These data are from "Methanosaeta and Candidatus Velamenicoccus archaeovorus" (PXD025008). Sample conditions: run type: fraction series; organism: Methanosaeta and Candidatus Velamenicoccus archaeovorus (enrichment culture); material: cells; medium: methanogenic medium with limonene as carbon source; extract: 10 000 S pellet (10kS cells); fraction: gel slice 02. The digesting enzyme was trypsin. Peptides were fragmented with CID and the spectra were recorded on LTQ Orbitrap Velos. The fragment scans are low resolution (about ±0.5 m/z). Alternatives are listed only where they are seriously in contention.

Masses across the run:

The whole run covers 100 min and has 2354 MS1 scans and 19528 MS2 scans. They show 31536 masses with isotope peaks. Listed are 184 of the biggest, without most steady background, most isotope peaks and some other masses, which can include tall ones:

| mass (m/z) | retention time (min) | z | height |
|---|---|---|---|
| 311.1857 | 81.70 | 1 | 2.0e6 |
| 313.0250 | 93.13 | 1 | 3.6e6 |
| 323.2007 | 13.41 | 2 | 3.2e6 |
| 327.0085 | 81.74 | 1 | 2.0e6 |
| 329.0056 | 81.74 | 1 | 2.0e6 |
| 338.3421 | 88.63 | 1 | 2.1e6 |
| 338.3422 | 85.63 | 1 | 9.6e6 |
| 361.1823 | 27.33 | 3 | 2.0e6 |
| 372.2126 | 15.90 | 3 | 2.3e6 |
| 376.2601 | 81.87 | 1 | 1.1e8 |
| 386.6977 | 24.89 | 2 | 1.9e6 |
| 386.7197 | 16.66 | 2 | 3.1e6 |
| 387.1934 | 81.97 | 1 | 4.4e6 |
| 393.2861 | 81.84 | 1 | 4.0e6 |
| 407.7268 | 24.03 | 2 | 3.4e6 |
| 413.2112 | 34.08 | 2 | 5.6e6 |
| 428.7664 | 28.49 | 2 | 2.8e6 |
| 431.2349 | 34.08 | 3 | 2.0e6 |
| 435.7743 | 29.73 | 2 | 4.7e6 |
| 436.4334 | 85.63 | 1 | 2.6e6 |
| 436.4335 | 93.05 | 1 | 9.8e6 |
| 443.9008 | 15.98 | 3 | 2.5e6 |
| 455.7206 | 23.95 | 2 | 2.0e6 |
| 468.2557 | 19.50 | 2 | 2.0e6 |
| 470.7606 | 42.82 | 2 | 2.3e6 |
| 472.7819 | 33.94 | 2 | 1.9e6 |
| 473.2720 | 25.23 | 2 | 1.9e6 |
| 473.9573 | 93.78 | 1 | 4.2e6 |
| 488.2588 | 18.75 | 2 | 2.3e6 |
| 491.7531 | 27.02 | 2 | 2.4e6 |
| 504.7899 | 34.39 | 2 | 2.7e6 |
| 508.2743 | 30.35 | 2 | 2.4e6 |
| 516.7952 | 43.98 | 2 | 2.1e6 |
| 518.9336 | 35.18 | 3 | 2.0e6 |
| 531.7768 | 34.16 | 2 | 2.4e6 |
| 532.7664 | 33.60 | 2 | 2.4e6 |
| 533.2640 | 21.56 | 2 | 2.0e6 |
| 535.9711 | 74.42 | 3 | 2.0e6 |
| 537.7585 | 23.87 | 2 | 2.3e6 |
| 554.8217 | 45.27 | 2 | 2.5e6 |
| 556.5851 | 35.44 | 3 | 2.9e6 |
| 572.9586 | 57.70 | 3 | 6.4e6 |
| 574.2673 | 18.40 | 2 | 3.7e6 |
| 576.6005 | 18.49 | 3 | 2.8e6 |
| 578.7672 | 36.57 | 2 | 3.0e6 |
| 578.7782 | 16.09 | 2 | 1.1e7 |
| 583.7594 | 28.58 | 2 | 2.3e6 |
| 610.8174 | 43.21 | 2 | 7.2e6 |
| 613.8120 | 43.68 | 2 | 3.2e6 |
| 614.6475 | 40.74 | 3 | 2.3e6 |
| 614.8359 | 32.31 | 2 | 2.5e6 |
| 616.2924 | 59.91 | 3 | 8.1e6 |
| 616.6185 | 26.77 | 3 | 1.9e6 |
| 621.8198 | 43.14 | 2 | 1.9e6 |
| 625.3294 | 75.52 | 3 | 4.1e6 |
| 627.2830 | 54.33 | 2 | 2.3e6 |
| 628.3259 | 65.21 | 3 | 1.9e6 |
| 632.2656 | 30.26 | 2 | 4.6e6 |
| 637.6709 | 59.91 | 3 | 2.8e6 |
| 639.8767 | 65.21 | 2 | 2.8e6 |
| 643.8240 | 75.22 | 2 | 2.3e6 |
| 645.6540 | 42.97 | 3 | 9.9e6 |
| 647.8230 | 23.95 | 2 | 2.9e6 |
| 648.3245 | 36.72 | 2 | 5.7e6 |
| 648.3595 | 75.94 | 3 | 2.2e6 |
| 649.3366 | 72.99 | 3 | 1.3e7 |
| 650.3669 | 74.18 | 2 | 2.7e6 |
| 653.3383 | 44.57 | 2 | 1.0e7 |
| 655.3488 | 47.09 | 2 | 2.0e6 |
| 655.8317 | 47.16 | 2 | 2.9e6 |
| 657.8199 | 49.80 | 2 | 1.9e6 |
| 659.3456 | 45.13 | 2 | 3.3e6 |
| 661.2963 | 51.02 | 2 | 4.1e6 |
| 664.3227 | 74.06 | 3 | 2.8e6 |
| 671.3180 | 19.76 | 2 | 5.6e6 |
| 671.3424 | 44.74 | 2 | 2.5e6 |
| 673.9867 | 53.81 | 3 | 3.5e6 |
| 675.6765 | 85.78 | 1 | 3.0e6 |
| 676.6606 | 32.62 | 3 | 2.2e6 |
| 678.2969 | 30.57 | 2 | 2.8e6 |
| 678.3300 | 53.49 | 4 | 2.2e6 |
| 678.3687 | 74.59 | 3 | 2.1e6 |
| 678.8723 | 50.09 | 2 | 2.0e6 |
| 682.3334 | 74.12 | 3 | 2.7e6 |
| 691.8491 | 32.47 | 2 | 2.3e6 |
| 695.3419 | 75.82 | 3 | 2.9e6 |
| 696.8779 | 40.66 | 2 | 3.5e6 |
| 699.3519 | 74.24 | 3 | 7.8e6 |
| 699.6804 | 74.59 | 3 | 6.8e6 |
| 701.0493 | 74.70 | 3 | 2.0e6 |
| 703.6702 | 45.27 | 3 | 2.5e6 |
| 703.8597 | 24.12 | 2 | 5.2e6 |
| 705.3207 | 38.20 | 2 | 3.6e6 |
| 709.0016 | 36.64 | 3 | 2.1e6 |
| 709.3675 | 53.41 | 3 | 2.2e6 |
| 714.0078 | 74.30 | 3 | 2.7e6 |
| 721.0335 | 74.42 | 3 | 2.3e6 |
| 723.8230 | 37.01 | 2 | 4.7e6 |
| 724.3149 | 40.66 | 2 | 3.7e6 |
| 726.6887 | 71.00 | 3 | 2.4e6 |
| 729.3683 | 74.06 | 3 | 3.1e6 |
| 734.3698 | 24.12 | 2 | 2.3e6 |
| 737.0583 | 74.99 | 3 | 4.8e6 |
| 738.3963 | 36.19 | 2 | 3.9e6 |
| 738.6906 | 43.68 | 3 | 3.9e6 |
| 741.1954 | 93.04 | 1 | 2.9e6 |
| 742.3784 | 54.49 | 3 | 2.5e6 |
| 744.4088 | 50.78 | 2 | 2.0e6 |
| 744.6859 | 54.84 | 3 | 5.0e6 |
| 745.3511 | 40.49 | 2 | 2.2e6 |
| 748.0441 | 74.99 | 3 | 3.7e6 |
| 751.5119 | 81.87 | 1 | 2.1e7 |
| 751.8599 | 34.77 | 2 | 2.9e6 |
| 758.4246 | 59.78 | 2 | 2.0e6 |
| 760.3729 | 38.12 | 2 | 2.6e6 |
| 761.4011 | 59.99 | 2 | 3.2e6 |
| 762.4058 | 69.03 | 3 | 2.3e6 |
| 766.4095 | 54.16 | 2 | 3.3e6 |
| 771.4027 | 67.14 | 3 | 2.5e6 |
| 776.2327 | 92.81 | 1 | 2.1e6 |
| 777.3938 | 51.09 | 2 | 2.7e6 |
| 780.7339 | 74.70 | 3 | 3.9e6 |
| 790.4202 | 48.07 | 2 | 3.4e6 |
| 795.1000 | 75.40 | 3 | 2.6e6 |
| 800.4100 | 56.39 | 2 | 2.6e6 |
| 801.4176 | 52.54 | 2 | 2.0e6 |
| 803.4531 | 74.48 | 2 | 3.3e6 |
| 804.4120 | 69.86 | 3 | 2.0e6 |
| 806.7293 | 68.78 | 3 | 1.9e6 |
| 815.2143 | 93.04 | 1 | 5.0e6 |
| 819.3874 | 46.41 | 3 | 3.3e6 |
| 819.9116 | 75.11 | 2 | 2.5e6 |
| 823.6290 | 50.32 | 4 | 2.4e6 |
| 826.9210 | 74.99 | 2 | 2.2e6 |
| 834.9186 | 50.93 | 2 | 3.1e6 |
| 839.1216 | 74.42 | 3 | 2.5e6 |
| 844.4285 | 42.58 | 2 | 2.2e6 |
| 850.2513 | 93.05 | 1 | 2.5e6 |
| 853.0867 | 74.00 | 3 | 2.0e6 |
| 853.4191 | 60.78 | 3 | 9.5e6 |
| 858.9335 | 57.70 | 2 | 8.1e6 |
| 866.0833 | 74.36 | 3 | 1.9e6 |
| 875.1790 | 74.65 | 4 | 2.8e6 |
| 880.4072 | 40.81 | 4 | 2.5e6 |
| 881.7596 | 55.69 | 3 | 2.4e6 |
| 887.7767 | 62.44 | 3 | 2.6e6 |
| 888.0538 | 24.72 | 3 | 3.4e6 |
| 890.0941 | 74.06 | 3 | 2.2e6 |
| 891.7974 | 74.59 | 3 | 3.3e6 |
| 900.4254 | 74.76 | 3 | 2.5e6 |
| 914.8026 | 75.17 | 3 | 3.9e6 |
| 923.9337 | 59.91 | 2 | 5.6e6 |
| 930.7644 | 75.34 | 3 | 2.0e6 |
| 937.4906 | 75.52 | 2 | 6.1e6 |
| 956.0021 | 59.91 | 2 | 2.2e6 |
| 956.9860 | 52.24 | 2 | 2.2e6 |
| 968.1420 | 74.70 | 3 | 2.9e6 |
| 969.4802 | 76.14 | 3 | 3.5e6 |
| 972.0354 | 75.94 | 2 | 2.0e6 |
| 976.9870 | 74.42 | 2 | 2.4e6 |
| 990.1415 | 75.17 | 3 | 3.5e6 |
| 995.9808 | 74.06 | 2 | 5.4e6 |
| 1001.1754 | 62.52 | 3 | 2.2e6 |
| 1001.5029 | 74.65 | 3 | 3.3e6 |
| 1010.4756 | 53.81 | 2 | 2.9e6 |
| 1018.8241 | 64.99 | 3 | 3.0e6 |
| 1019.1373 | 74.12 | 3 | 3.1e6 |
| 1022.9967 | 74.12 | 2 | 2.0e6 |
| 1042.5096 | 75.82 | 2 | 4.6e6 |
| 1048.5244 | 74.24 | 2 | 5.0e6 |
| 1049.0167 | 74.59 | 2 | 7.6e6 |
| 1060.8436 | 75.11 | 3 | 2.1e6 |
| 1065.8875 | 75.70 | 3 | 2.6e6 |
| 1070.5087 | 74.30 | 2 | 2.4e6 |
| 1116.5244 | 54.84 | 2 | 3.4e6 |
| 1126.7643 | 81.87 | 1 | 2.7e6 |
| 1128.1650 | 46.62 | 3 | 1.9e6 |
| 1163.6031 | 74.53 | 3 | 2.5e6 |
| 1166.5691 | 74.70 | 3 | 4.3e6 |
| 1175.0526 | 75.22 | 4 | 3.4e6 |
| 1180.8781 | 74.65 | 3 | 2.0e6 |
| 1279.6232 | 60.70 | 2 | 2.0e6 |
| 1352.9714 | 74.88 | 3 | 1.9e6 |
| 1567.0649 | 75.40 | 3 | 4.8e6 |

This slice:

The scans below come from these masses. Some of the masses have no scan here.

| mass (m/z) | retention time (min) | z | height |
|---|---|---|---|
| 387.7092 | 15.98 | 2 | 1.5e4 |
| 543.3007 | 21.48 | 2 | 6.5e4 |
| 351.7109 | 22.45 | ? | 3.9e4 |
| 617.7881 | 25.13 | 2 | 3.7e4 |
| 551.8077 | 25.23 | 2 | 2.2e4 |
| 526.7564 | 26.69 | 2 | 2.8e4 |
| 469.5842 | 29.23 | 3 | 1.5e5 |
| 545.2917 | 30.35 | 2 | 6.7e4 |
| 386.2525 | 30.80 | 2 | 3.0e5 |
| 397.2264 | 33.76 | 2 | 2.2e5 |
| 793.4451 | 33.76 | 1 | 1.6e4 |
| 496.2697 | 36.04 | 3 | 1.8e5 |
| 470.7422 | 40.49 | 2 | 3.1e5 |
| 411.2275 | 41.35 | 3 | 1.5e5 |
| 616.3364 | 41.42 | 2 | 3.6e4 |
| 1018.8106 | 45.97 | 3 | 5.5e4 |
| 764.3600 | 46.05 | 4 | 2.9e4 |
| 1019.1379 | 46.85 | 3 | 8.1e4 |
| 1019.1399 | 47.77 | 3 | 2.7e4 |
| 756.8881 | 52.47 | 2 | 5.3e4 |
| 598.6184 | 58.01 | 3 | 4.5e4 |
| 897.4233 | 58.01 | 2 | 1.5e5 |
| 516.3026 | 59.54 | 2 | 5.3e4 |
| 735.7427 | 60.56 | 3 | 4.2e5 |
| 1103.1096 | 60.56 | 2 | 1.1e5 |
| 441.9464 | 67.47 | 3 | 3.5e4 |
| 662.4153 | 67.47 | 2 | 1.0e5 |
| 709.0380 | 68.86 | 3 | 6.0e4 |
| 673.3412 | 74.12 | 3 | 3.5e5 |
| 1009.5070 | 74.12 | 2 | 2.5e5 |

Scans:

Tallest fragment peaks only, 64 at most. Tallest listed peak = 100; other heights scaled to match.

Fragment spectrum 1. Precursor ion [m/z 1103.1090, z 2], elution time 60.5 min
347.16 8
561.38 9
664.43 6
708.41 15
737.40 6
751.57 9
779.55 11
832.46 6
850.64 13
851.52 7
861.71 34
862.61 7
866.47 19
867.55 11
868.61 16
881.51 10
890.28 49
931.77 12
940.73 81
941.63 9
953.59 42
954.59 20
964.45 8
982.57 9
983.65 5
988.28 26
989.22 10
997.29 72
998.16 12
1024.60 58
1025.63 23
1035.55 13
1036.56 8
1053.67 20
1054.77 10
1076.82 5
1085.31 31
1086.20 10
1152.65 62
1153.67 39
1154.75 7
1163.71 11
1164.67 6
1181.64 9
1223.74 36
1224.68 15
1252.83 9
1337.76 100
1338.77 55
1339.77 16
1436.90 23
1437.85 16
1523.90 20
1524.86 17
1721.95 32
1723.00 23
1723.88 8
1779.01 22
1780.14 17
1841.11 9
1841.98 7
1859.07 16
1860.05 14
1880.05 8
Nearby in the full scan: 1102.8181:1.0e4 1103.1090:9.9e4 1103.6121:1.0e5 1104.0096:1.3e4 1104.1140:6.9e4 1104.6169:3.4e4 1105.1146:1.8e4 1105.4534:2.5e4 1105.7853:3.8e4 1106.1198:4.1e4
Rank 1: VILTGPTSVNAGAASSAFTISIK 99%
Labelled peaks: 347.16 = y3 | 561.38 = y5 | 664.43 = b7-H2O | 708.41 = y6 | 751.57 = b8-H2O | 779.55 = y7 | 850.64 = b9-H2O | 861.71 = y18++ | 866.47 = y8 | 867.55 = y8 iso1 | 868.61 = b9 | 890.28 = y19++ | 931.77 = y20-H2O++ | 940.73 = y20++ | 953.59 = y9 | 964.45 = b10-H2O | 982.57 = b10 | 983.65 = b10 iso1 | 988.28 = y21-H2O++ | 997.29 = y21++ | 1024.60 = y10 | 1025.63 = y10 iso1 | 1035.55 = b11-H2O | 1053.67 = b11 | 1054.77 = b11 iso1 | 1152.65 = y12 | 1153.67 = y12 iso1 | 1163.71 = b13-H2O | 1181.64 = b13 | 1223.74 = y13 | 1224.68 = y13 iso1 | 1252.83 = b14 | 1337.76 = y14 | 1338.77 = y14 iso1 | 1436.90 = y15 | 1437.85 = y15 iso1 | 1523.90 = y16 | 1524.86 = y16 iso1 | 1721.95 = y18 | 1723.00 = y18 iso1 | 1779.01 = y19 | 1780.14 = y19 iso1 | 1841.11 = b20-H2O | 1859.07 = b20 | 1860.05 = b20 iso1 | 1880.05 = y20

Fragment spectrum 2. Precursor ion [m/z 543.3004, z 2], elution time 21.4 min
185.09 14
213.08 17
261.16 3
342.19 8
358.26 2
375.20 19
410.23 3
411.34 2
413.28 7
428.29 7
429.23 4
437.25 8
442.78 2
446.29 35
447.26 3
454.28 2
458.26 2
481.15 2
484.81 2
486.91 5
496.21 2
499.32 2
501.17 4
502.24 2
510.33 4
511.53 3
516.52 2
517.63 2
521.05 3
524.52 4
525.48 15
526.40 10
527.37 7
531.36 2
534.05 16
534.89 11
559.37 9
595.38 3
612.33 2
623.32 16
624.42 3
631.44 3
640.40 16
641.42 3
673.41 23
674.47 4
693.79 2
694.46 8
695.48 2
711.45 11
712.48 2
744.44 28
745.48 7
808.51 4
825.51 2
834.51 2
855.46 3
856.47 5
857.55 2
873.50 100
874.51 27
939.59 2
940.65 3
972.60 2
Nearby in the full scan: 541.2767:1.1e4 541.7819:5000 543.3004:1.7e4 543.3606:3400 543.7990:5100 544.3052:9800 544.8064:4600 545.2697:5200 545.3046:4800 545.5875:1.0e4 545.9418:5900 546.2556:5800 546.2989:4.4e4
Rank 1: LVEANIANNK 99%
Labelled peaks: 185.09 = a2 | 213.08 = b2 | 261.16 = y2 | 342.19 = b3 | 375.20 = y3 | 413.28 = b4 | 437.25 = y8++ | 446.29 = y4 | 447.26 = y4 iso1 | 486.91 = y9++ | 499.32 = a5 | 510.33 = b5-NH3 | 527.37 = b5 | 559.37 = y5 | 623.32 = b6-NH3 | 624.42 = b6-NH3 iso1 | 640.40 = b6 | 641.42 = b6 iso1 | 673.41 = y6 | 674.47 = y6 iso1 | 694.46 = b7-NH3 | 695.48 = b7-NH3 iso1 | 711.45 = b7 | 712.48 = b7 iso1 | 744.44 = y7 | 745.48 = y7 iso1 | 808.51 = b8-NH3 | 825.51 = b8 | 855.46 = y8-H2O | 856.47 = y8-NH3 | 857.55 = y8-NH3 iso1 | 873.50 = y8 | 874.51 = y8 iso1 | 939.59 = b9 | 972.60 = y9

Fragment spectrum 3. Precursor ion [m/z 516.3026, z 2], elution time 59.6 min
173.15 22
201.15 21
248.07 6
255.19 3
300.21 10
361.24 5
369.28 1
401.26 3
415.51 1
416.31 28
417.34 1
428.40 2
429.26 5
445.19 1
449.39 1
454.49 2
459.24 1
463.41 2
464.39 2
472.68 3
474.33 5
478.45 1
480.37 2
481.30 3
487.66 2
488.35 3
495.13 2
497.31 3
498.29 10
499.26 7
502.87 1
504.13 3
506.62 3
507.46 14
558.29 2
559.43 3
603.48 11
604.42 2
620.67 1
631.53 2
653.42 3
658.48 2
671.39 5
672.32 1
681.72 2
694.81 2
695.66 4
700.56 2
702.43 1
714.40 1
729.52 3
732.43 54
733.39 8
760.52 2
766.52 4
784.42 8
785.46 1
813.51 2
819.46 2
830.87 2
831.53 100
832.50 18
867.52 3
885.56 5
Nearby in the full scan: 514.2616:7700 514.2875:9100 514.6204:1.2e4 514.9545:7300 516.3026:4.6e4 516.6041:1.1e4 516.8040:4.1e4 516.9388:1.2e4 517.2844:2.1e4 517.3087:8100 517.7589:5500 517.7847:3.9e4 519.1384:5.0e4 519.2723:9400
Rank 1: SLVEELLTK 99%
Labelled peaks: 173.15 = a2 | 201.15 = b2 | 248.07 = y2 | 300.21 = b3 | 361.24 = y3 | 401.26 = a4 | 416.31 = y7++ | 429.26 = b4 | 474.33 = y4 | 507.46 = precursor-H2O++ | 558.29 = b5 | 603.48 = y5 | 604.42 = y5 iso1 | 653.42 = b6-H2O | 671.39 = b6 | 672.32 = b6 iso1 | 732.43 = y6 | 733.39 = y6 iso1 | 766.52 = b7-H2O | 784.42 = b7 | 785.46 = b7 iso1 | 813.51 = y7-H2O | 831.53 = y7 | 832.50 = y7 iso1 | 867.52 = b8-H2O | 885.56 = b8

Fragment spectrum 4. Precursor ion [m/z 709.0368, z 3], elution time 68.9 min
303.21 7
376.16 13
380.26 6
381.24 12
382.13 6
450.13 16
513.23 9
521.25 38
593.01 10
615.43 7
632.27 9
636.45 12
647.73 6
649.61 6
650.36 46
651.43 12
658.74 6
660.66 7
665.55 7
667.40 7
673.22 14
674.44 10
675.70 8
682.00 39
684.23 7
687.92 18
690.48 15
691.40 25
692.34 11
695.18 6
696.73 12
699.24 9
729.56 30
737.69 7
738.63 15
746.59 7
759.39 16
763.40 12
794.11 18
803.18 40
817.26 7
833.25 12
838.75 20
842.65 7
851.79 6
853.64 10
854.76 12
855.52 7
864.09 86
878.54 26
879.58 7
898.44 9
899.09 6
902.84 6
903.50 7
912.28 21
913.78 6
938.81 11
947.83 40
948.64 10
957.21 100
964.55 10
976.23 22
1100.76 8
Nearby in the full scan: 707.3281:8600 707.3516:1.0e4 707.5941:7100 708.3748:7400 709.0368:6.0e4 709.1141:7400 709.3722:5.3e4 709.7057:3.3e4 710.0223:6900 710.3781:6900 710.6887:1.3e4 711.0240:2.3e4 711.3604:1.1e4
Rank 1: VISVPLKDFTFDLEAM[Oxidation]AGR 99%
Labelled peaks: 303.21 = y3 | 381.24 = b4-H2O | 450.13 = y4 | 513.23 = y9++ | 521.25 = y5 | 615.43 = b11-H2O++ | 632.27 = y6-H2O | 650.36 = y6 | 651.43 = y6 iso1 | 682.00 = b12++ | 729.56 = b13-H2O++ | 738.63 = b13++ | 763.40 = y7 | 794.11 = b14-H2O++ | 803.18 = b14++ | 838.75 = b15++ | 864.09 = y15++ | 878.54 = y8 | 879.58 = y8 iso1 | 912.28 = b16++ | 913.78 = y16++ | 947.83 = b17++ | 957.21 = y17++ | 976.23 = b18++ | 1100.76 = b10

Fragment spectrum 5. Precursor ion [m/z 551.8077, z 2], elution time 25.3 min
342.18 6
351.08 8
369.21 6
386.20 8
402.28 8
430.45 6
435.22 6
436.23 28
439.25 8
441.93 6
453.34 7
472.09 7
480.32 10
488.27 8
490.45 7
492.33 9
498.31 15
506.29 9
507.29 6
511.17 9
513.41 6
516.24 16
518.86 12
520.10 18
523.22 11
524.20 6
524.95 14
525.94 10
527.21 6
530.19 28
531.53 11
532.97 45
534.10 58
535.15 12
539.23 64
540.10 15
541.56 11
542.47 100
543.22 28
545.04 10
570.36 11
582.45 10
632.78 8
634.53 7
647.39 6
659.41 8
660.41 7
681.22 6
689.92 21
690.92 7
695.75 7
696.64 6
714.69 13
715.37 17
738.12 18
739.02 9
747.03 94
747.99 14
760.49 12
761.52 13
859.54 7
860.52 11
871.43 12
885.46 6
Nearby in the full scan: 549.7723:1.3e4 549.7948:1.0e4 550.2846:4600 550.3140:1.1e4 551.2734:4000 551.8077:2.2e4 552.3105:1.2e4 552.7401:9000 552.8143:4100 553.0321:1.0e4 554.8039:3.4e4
Rank 1: no reliable match

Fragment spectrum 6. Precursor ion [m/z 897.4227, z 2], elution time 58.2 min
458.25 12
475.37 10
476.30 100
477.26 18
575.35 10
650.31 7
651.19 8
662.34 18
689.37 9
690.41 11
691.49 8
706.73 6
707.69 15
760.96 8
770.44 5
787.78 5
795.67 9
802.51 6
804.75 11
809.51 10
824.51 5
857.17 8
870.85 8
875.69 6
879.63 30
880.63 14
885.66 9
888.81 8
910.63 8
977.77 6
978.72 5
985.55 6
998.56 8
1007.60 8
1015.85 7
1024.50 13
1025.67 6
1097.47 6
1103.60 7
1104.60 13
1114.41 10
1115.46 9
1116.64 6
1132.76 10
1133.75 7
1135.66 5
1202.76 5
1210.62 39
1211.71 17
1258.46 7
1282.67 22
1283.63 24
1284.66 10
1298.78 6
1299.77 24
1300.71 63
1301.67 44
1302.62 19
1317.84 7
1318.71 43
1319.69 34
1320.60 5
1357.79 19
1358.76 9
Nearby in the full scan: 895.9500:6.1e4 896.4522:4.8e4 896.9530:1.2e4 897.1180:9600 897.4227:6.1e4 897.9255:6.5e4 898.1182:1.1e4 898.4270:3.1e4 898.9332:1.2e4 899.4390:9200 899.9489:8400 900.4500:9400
Rank 1: VSSYFGENTFSVPTMK 99%
Labelled peaks: 458.25 = y4-H2O | 476.30 = y4 | 477.26 = y4 iso1 | 575.35 = y5 | 662.34 = y6 | 760.96 = y13++ | 770.44 = b7 | 804.75 = y14++ | 809.51 = y7 | 910.63 = y8 | 985.55 = b9 | 1007.60 = y9-NH3 | 1024.50 = y9 | 1025.67 = y9 iso1 | 1114.41 = b10-H2O | 1132.76 = b10 | 1133.75 = b10 iso1 | 1135.66 = y10-H2O | 1210.62 = y11 | 1211.71 = y11 iso1 | 1300.71 = b12-H2O | 1301.67 = b12-H2O iso1 | 1318.71 = b12 | 1319.69 = b12 iso1 | 1357.79 = y12 | 1358.76 = y12 iso1

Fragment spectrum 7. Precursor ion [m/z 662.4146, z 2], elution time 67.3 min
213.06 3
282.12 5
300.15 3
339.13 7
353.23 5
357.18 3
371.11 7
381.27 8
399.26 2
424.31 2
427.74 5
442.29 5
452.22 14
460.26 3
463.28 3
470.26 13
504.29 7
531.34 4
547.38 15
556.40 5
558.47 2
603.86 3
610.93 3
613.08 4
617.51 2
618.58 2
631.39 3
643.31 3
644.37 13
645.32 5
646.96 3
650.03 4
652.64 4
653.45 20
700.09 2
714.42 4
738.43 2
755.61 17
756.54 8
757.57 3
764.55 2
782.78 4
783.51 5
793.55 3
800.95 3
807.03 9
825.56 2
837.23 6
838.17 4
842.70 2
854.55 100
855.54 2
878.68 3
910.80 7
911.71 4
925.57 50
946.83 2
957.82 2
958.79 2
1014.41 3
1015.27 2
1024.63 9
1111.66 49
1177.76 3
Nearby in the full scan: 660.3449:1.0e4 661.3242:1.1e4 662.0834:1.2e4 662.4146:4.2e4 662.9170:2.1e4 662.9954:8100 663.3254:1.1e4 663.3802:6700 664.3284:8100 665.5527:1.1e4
Rank 1: VLSVAPLLAEAIK 99%
Labelled peaks: 213.06 = b2 | 282.12 = b3-H2O | 300.15 = b3 | 381.27 = b4-H2O | 399.26 = b4 | 427.74 = y8++ | 452.22 = b5-H2O | 460.26 = y4 | 463.28 = y9++ | 470.26 = b5 | 531.34 = y5 | 547.38 = y11-H2O++ | 556.40 = y11++ | 644.37 = y6 | 645.32 = y6 iso1 | 653.45 = precursor-H2O++ | 793.55 = b8 | 854.55 = y8 | 855.54 = y8 iso1 | 925.57 = y9 | 1024.63 = y10 | 1111.66 = y11 | 1177.76 = b12

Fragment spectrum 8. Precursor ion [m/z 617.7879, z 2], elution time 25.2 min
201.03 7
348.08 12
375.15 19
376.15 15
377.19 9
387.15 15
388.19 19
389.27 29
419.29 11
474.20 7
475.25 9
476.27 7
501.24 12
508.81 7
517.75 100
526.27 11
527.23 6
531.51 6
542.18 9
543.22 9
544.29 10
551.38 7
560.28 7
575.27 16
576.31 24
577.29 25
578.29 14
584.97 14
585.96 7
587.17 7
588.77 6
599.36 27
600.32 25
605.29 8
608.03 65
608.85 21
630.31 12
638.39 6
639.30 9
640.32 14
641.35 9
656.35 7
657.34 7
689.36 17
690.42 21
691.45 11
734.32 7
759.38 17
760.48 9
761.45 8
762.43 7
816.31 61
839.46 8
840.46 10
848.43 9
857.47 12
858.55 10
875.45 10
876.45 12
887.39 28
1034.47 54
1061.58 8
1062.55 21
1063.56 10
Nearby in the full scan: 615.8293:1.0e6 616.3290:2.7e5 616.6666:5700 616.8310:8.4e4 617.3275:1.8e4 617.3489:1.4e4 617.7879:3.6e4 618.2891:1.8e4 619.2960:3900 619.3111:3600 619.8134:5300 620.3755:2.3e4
Rank 1: TVFAGEENPDR 99%
Labelled peaks: 201.03 = b2 | 348.08 = b3 | 387.15 = y3 | 419.29 = b4 | 476.27 = b5 | 501.24 = y4 | 508.81 = y9-H2O++ | 517.75 = y9++ | 577.29 = a6 | 605.29 = b6 | 630.31 = y5 | 734.32 = b7 | 759.38 = y6 | 760.48 = y6 iso1 | 816.31 = y7 | 848.43 = b8 | 887.39 = y8 | 1034.47 = y9

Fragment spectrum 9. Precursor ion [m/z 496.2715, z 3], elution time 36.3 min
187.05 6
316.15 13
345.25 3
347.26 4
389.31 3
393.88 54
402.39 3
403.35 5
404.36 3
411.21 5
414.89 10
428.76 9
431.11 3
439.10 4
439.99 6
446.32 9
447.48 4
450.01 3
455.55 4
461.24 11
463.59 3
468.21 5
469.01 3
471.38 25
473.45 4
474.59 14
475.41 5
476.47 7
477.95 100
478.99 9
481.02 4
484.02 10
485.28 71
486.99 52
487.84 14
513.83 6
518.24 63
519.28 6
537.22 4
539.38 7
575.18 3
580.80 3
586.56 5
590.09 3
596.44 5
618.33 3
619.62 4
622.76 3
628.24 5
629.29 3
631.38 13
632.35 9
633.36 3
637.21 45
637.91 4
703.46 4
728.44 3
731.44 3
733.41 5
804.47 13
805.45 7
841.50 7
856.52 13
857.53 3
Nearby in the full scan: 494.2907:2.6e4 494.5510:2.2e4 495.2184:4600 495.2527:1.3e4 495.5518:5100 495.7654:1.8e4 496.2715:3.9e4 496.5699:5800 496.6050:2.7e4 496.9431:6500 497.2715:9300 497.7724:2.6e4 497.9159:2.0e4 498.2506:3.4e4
Rank 1: unassigned

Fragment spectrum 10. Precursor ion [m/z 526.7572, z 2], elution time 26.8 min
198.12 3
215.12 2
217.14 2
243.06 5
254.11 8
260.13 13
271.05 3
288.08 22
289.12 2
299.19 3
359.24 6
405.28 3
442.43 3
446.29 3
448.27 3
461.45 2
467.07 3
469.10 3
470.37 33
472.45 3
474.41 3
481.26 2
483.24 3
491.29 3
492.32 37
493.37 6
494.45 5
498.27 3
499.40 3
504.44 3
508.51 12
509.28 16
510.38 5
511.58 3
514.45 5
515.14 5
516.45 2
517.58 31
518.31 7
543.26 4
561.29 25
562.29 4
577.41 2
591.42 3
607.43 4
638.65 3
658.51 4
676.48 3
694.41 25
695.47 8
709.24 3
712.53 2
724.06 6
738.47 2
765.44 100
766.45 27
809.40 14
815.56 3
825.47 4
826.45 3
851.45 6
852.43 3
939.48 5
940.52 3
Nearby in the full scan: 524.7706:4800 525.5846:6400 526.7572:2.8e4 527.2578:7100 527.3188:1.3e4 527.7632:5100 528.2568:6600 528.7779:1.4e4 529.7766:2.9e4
Rank 1: LC[Propionamide]ASDPTFK 99%
Labelled peaks: 260.13 = a2 | 288.08 = b2 | 359.24 = b3 | 446.29 = b4 | 470.37 = y8++ | 474.41 = y4-H2O | 492.32 = y4 | 493.37 = y4 iso1 | 517.58 = precursor-H2O++ | 543.26 = b5-H2O | 561.29 = b5 | 562.29 = b5 iso1 | 607.43 = y5 | 694.41 = y6 | 695.47 = y6 iso1 | 765.44 = y7 | 766.45 = y7 iso1 | 939.48 = y8 | 940.52 = y8 iso1

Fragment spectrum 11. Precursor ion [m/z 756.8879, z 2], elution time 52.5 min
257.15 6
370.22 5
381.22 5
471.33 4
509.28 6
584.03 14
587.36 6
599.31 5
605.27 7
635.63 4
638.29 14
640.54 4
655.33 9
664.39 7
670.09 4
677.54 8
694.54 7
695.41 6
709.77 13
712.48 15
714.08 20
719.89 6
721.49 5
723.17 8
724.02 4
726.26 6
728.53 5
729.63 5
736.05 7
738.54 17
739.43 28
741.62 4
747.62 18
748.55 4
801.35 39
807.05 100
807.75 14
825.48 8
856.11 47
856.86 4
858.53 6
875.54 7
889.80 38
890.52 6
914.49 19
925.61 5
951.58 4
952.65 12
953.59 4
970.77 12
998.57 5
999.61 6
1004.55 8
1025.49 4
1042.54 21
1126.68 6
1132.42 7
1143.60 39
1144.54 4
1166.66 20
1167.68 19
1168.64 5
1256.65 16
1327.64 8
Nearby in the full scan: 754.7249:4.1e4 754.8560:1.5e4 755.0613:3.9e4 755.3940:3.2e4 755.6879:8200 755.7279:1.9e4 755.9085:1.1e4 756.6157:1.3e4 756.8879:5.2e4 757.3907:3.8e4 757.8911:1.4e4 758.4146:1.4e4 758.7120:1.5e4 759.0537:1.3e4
Rank 1: NAALTQLYEQSFK 99%
Labelled peaks: 257.15 = b3 | 370.22 = b4 | 381.22 = y3 | 471.33 = b5 | 509.28 = y4 | 599.31 = b6 | 638.29 = y5 | 655.33 = y11-H2O++ | 664.39 = y11++ | 694.54 = b7-H2O | 712.48 = b7 | 801.35 = y6 | 858.53 = b8-NH3 | 875.54 = b8 | 914.49 = y7 | 1004.55 = b9 | 1025.49 = y8-NH3 | 1042.54 = y8 | 1143.60 = y9 | 1144.54 = y9 iso1 | 1256.65 = y10 | 1327.64 = y11

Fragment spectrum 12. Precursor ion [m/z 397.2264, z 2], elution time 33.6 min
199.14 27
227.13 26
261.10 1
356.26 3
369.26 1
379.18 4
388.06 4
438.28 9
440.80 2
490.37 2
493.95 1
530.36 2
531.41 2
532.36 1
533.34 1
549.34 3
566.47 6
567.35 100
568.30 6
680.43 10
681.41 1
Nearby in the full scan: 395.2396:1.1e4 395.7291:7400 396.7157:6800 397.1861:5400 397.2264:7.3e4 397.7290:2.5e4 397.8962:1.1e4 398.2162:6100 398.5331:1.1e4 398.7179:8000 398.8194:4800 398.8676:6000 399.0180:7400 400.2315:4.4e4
Rank 1: LLEFSGK 95%
Labelled peaks: 199.14 = a2 | 227.13 = b2 | 356.26 = b3 | 438.28 = y4 | 549.34 = y5-H2O | 567.35 = y5 | 568.30 = y5 iso1 | 680.43 = y6 | 681.41 = y6 iso1

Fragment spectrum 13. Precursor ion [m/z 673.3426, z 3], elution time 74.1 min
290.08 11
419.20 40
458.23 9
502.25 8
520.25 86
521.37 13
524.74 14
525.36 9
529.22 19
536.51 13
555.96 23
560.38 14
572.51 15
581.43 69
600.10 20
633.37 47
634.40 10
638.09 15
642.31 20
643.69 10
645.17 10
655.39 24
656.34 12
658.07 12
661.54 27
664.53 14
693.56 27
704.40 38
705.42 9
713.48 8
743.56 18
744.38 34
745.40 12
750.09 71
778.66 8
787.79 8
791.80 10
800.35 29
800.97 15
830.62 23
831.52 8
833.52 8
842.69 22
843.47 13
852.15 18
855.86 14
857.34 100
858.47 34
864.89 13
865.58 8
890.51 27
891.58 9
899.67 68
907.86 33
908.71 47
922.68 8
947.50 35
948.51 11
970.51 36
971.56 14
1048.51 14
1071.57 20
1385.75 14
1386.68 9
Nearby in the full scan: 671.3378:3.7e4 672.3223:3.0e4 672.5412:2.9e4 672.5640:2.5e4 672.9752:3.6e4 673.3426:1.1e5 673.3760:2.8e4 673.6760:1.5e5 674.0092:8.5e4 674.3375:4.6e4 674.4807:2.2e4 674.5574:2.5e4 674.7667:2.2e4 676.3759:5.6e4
Rank 1: AMIEDIAILTGGEAITEDR 99%
Labelled peaks: 290.08 = y2 | 419.20 = y3 | 502.25 = y4-H2O | 520.25 = y4 | 521.37 = y4 iso1 | 524.74 = y10++ | 536.51 = b10++ | 555.96 = b11-H2O++ | 560.38 = b5 | 581.43 = y11++ | 633.37 = y5 | 634.40 = y5 iso1 | 638.09 = y12++ | 655.39 = b6-H2O | 656.34 = b6-H2O iso1 | 658.07 = b13++ | 664.53 = y13-H2O++ | 693.56 = b14++ | 704.40 = y6 | 705.42 = y6 iso1 | 744.38 = b7 | 745.40 = b7 iso1 | 750.09 = b15++ | 778.66 = y15-H2O++ | 787.79 = y15++ | 800.35 = b16++ | 833.52 = y7 | 852.15 = y16++ | 857.34 = b8 | 858.47 = b8 iso1 | 864.89 = b17++ | 890.51 = y8 | 891.58 = y8 iso1 | 899.67 = y17-H2O++ | 908.71 = y17++ | 922.68 = b18++ | 947.50 = y9 | 948.51 = y9 iso1 | 970.51 = b9 | 971.56 = b9 iso1 | 1048.51 = y10 | 1071.57 = b10 | 1385.75 = b14 | 1386.68 = b14 iso1

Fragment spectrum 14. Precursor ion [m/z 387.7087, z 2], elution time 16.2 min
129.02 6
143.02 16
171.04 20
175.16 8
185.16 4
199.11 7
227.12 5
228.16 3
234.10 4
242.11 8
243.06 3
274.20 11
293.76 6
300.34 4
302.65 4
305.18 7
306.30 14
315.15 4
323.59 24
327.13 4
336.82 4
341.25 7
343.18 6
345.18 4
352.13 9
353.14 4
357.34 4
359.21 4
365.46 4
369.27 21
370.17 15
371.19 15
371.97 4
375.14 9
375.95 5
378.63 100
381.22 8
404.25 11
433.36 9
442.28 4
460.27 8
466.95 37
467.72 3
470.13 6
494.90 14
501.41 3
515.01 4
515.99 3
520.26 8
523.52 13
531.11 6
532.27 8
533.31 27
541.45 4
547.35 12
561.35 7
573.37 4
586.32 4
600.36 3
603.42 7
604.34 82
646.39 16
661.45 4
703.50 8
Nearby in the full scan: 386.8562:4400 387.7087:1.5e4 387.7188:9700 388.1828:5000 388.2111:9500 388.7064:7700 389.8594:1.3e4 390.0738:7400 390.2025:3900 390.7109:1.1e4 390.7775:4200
Rank 1: GLGSDAVR 95%
Labelled peaks: 143.02 = a2 | 171.04 = b2 | 175.16 = y1 | 228.16 = b3 | 274.20 = y2 | 315.15 = b4 | 345.18 = y3 | 378.63 = precursor-H2O++ | 442.28 = y4-H2O | 460.27 = y4 | 547.35 = y5 | 586.32 = y6-H2O | 600.36 = b7 | 604.34 = y6

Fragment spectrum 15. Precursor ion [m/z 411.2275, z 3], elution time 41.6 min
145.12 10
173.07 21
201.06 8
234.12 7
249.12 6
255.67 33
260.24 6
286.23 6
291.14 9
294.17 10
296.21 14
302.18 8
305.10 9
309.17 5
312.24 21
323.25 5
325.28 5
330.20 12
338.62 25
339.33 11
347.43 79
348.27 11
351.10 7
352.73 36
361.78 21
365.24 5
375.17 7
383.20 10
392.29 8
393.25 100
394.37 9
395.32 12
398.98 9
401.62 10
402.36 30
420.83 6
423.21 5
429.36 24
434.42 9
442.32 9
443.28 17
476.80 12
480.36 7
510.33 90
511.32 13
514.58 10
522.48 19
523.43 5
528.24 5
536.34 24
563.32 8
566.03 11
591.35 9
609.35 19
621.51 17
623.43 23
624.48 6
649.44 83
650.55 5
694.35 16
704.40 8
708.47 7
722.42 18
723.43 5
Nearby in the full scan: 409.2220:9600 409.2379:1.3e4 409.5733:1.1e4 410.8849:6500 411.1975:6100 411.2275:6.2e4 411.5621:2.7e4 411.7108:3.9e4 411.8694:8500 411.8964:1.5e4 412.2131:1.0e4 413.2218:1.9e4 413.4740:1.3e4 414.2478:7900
Rank 1: GVHDLSLYISK 99%
Labelled peaks: 234.12 = y2 | 255.67 = y4++ | 294.17 = b3 | 296.21 = b6-H2O++ | 305.10 = b6++ | 312.24 = y5++ | 330.20 = y3-NH3 | 352.73 = b7-H2O++ | 361.78 = b7++ | 434.42 = b8-H2O++ | 443.28 = b8++ | 510.33 = y4 | 511.32 = y4 iso1 | 591.35 = b6-H2O | 609.35 = b6 | 623.43 = y5 | 624.48 = y5 iso1 | 704.40 = b7-H2O | 722.42 = b7 | 723.43 = b7 iso1

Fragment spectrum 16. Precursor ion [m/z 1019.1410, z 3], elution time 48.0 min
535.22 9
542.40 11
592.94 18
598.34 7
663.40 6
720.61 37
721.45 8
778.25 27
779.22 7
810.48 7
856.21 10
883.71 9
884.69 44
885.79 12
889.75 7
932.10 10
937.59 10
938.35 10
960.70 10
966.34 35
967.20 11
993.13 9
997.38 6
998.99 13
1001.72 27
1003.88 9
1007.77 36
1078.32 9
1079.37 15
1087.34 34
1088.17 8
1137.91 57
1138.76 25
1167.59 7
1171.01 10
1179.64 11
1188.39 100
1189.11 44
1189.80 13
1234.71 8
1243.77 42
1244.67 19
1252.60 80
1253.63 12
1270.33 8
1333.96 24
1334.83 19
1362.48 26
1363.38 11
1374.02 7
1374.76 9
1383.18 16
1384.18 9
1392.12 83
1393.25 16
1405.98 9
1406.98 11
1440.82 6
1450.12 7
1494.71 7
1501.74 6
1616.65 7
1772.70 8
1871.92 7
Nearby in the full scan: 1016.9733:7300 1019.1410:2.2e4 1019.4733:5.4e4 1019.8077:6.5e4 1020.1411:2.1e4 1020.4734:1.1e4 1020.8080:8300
Rank 1: TGSSGYQTTQNYGGVN[Deamidated]GVVTPDRYYDVR 95%
Labelled peaks: 535.22 = b6-H2O or y4-NH3 | 542.40 = y8++ | 592.94 = y9++ | 663.40 = b7-H2O | 720.61 = y12++ | 778.25 = y13++ | 856.21 = y15++ | 884.69 = y16++ | 889.75 = y23+++ | 937.59 = y25+++ | 966.34 = y17++ | 1087.34 = y19++ | 1137.91 = y20++ | 1167.59 = y9-NH3 | 1171.01 = b23++ | 1188.39 = y21++ | 1333.96 = y23++ or b25++ | 1362.48 = y24++ | 1405.98 = y25++ | 1501.74 = b15 | 1616.65 = b16 | 1772.70 = b18 | 1871.92 = b19

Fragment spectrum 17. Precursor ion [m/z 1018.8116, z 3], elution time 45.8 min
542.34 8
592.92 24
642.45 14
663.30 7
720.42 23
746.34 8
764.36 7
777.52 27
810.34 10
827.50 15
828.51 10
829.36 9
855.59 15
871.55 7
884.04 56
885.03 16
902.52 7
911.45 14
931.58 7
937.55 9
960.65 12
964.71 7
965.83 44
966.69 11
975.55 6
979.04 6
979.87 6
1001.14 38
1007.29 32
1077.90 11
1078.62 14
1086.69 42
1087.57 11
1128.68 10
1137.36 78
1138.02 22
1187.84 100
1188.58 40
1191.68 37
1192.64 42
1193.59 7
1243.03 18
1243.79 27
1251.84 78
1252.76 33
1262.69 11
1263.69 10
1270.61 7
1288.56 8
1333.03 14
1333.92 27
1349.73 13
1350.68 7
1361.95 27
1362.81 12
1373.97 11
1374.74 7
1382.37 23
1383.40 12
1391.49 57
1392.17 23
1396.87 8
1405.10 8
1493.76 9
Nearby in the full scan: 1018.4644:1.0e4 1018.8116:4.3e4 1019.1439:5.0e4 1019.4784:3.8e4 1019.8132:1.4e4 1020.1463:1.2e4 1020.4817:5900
Against scan 16, the neutral mass is about 0.99 Da lighter. Shared peaks include scan 16's y8++, y9++ and y12++.
Rank 1: TGSSGYQTTQNYGGVNGVVTPDRYYDVR 99%
Labelled peaks: 542.34 = y8++ | 592.92 = y9++ | 642.45 = y10++ | 663.30 = b7-H2O | 720.42 = y12++ | 764.36 = b8-H2O | 777.52 = y13++ | 855.59 = y15++ | 871.55 = y6 | 884.04 = y16++ | 965.83 = y17++ | 1086.69 = y19++ | 1137.36 = y20++ | 1187.84 = y21++ | 1251.84 = y22++ | 1270.61 = b12-H2O | 1288.56 = b12 | 1333.03 = y23++ | 1333.92 = b25++ | 1361.95 = y24++ | 1391.49 = b26++ | 1405.10 = y25++

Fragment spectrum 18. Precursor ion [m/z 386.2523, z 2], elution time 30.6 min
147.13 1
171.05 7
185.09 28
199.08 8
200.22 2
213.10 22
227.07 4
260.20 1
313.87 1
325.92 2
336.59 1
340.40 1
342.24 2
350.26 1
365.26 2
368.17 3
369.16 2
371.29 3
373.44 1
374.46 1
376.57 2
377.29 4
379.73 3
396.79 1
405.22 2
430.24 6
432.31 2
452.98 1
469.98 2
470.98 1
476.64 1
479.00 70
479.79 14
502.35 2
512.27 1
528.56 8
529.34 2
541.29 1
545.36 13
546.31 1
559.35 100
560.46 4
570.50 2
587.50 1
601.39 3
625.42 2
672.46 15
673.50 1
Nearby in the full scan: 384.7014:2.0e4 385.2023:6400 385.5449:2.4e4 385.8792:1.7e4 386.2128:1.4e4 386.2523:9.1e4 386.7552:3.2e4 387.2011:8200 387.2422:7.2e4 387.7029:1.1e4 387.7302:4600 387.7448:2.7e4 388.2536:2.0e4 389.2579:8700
Rank 1: VLEAVIK 70% or another sequence or form 30%
Labelled peaks: 185.09 = a2 | 213.10 = b2 | 377.29 = precursor-H2O++ | 430.24 = y4 | 559.35 = y5 | 560.46 = y5 iso1 | 625.42 = b6 | 672.46 = y6 | 673.50 = y6 iso1

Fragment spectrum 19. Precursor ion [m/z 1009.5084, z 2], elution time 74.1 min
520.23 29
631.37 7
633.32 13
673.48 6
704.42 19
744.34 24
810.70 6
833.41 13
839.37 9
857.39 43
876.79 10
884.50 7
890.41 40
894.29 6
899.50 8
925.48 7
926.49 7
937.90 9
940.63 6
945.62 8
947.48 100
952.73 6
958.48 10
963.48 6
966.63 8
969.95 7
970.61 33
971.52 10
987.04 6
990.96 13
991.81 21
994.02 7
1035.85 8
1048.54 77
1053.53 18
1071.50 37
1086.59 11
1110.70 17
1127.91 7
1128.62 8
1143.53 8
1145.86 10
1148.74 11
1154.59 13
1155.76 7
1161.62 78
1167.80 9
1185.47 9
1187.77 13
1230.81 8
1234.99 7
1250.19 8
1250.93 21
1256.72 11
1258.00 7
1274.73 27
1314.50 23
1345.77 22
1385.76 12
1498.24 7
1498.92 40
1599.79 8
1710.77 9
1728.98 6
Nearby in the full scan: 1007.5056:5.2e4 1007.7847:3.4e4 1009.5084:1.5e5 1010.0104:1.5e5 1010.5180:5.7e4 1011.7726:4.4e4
The same neutral mass as scan 13, in a different charge state and at about the same time. Recurring here: scan 13's b14, y4, y5, y6, y7, y8, y9 and y10.
Rank 1: AMIEDIAILTGGEAITEDR 99%
Labelled peaks: 520.23 = y4 | 633.32 = y5 | 704.42 = y6 | 744.34 = b7 | 833.41 = y7 | 839.37 = b8-H2O | 857.39 = b8 | 890.41 = y8 | 899.50 = y17-H2O++ | 947.48 = y9 | 970.61 = b9 | 971.52 = b9 iso1 | 1048.54 = y10 | 1053.53 = b10-H2O | 1071.50 = b10 | 1110.70 = b11-H2O | 1128.62 = b11 | 1143.53 = y11-H2O | 1161.62 = y11 | 1256.72 = y12-H2O | 1274.73 = y12 | 1345.77 = y13 | 1385.76 = b14 | 1498.92 = b15 | 1599.79 = b16 | 1728.98 = b17

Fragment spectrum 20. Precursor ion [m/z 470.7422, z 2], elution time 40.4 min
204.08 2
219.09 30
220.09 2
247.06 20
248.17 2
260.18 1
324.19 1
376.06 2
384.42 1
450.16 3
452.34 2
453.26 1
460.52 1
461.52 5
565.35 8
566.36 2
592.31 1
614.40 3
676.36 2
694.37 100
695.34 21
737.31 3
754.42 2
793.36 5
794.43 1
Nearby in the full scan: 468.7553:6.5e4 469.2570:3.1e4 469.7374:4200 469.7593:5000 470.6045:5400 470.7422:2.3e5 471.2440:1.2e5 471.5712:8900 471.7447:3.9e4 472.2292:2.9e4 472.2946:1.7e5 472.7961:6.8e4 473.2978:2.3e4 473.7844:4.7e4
Rank 1: FVEDFVGK 99%
Labelled peaks: 219.09 = a2 | 247.06 = b2 | 376.06 = b3 | 450.16 = y4 | 565.35 = y5 | 566.36 = y5 iso1 | 694.37 = y6 | 695.34 = y6 iso1 | 737.31 = b6 | 793.36 = y7

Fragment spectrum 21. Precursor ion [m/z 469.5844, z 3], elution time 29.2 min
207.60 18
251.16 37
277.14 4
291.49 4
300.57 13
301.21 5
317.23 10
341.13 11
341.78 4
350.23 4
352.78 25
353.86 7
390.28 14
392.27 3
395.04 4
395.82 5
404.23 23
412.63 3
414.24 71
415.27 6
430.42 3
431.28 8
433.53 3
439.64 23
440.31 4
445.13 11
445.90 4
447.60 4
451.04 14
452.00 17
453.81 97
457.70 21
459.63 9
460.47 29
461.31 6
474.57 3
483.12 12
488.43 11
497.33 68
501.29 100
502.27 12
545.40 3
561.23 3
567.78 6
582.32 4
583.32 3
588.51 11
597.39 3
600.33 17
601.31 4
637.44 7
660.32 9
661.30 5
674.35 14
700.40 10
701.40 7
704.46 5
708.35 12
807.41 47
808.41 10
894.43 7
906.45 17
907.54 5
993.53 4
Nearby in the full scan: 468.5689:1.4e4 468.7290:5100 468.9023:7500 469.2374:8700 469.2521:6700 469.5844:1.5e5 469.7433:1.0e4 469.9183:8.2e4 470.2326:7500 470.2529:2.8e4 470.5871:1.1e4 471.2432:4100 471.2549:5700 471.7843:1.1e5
Rank 1: NVHEIDVVSPAAR 99%
Labelled peaks: 207.60 = y4++ | 251.16 = y5++ | 300.57 = y6++ | 317.23 = y3 | 350.23 = y7++ | 404.23 = b7++ | 414.24 = y4 | 415.27 = y4 iso1 | 453.81 = b8++ | 488.43 = b9-H2O++ | 497.33 = b9++ | 501.29 = y5 | 502.27 = y5 iso1 | 582.32 = y6-H2O | 588.51 = y11-H2O++ | 597.39 = y11++ | 600.33 = y6 | 601.31 = y6 iso1 | 708.35 = b6 | 807.41 = b7 | 808.41 = b7 iso1 | 906.45 = b8 | 907.54 = b8 iso1 | 993.53 = b9

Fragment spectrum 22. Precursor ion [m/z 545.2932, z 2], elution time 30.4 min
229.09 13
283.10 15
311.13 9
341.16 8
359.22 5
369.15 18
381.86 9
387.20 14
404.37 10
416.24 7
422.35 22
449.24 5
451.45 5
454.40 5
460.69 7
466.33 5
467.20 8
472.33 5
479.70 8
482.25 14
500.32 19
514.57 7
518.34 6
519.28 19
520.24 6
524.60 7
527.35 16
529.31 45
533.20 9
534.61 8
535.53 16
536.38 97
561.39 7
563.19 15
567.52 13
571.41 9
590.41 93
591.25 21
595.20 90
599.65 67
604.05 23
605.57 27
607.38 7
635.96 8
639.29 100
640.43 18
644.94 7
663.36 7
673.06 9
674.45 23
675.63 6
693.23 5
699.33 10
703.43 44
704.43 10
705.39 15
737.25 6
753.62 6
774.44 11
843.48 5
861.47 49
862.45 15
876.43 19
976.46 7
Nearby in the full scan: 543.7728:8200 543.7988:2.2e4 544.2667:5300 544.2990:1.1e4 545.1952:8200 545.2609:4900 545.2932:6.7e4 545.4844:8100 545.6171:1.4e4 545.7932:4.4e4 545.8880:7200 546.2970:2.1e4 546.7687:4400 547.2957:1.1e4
Rank 1: IDSAIADGSIK 99%
Labelled peaks: 229.09 = b2 | 359.22 = a4 | 369.15 = b4-H2O | 387.20 = b4 | 404.37 = y4 | 472.33 = a5 | 482.25 = b5-H2O | 500.32 = b5 | 519.28 = y5 | 520.24 = y5 iso1 | 536.38 = precursor-H2O++ | 571.41 = b6 | 590.41 = y6 | 591.25 = y6 iso1 | 703.43 = y7 | 704.43 = y7 iso1 | 774.44 = y8 | 843.48 = y9-H2O | 861.47 = y9 | 862.45 = y9 iso1 | 976.46 = y10

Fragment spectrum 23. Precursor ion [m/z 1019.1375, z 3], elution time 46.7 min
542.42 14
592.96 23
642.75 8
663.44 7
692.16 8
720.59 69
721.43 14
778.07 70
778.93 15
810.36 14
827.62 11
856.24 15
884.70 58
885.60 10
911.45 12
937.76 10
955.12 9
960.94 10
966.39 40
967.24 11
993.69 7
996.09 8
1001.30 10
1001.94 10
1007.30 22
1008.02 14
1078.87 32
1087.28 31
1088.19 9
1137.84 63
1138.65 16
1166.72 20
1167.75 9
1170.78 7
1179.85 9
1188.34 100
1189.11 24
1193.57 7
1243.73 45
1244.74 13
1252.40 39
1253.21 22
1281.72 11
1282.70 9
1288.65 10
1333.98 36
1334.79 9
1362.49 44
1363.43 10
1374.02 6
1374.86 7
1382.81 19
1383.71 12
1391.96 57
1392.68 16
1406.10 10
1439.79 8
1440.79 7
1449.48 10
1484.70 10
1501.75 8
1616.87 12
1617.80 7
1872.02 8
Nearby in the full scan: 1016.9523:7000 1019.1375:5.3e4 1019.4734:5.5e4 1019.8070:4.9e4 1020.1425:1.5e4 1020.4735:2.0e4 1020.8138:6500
Same precursor as scan 16. The peaks in common include that scan's y16++, y17++, y19++, y20++, y21++, y24++, y25++ and y25+++.
Rank 1: TGSSGYQTTQNYGGVN[Deamidated]GVVTPDRYYDVR 90%
Labelled peaks: 542.42 = y8++ | 592.96 = y9++ | 642.75 = y10++ | 663.44 = b7-H2O | 692.16 = y11++ | 720.59 = y12++ | 778.07 = y13++ | 827.62 = y14++ | 856.24 = y15++ | 884.70 = y16++ | 937.76 = y25+++ | 966.39 = y17++ | 1087.28 = y19++ | 1137.84 = y20++ | 1188.34 = y21++ | 1252.40 = y22++ or b24++ | 1288.65 = b12 | 1333.98 = y23++ or b25++ | 1362.49 = y24++ | 1382.81 = y11 or b26-H2O++ | 1391.96 = b26++ | 1406.10 = y25++ | 1439.79 = y12 | 1440.79 = y12 iso1 | 1449.48 = y26++ | 1501.75 = b15 | 1616.87 = b16 | 1617.80 = b16 iso1 | 1872.02 = b19

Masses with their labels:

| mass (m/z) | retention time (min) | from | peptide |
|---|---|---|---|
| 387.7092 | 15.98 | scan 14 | GLGSDAVR |
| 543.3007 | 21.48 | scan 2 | LVEANIANNK |
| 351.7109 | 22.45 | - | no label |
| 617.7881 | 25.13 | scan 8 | TVFAGEENPDR |
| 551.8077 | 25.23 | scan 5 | no label |
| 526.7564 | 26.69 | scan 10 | LC[Propionamide]ASDPTFK |
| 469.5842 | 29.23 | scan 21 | NVHEIDVVSPAAR |
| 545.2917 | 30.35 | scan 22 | IDSAIADGSIK |
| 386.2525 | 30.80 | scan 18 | VLEAVIK (uncertain) |
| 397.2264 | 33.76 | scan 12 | LLEFSGK |
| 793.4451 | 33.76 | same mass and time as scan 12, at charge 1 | LLEFSGK |
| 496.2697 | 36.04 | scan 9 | no label |
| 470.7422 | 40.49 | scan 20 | FVEDFVGK |
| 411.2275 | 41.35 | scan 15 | GVHDLSLYISK |
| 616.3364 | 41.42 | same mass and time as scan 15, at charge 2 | GVHDLSLYISK |
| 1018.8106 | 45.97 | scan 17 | TGSSGYQTTQNYGGVNGVVTPDRYYDVR |
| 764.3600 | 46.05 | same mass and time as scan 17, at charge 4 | TGSSGYQTTQNYGGVNGVVTPDRYYDVR |
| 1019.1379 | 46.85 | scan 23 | TGSSGYQTTQNYGGVN[Deamidated]GVVTPDRYYDVR |
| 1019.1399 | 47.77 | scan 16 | TGSSGYQTTQNYGGVN[Deamidated]GVVTPDRYYDVR |
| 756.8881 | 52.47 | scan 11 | NAALTQLYEQSFK |
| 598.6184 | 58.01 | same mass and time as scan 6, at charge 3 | VSSYFGENTFSVPTMK |
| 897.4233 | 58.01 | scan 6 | VSSYFGENTFSVPTMK |
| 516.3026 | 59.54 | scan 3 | SLVEELLTK |
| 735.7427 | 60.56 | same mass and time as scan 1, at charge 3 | VILTGPTSVNAGAASSAFTISIK |
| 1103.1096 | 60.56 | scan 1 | VILTGPTSVNAGAASSAFTISIK |
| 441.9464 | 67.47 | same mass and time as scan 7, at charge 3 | VLSVAPLLAEAIK |
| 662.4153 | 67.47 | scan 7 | VLSVAPLLAEAIK |
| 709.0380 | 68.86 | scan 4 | VISVPLKDFTFDLEAM[Oxidation]AGR |
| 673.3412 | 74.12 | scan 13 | AMIEDIAILTGGEAITEDR |
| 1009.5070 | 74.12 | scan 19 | AMIEDIAILTGGEAITEDR |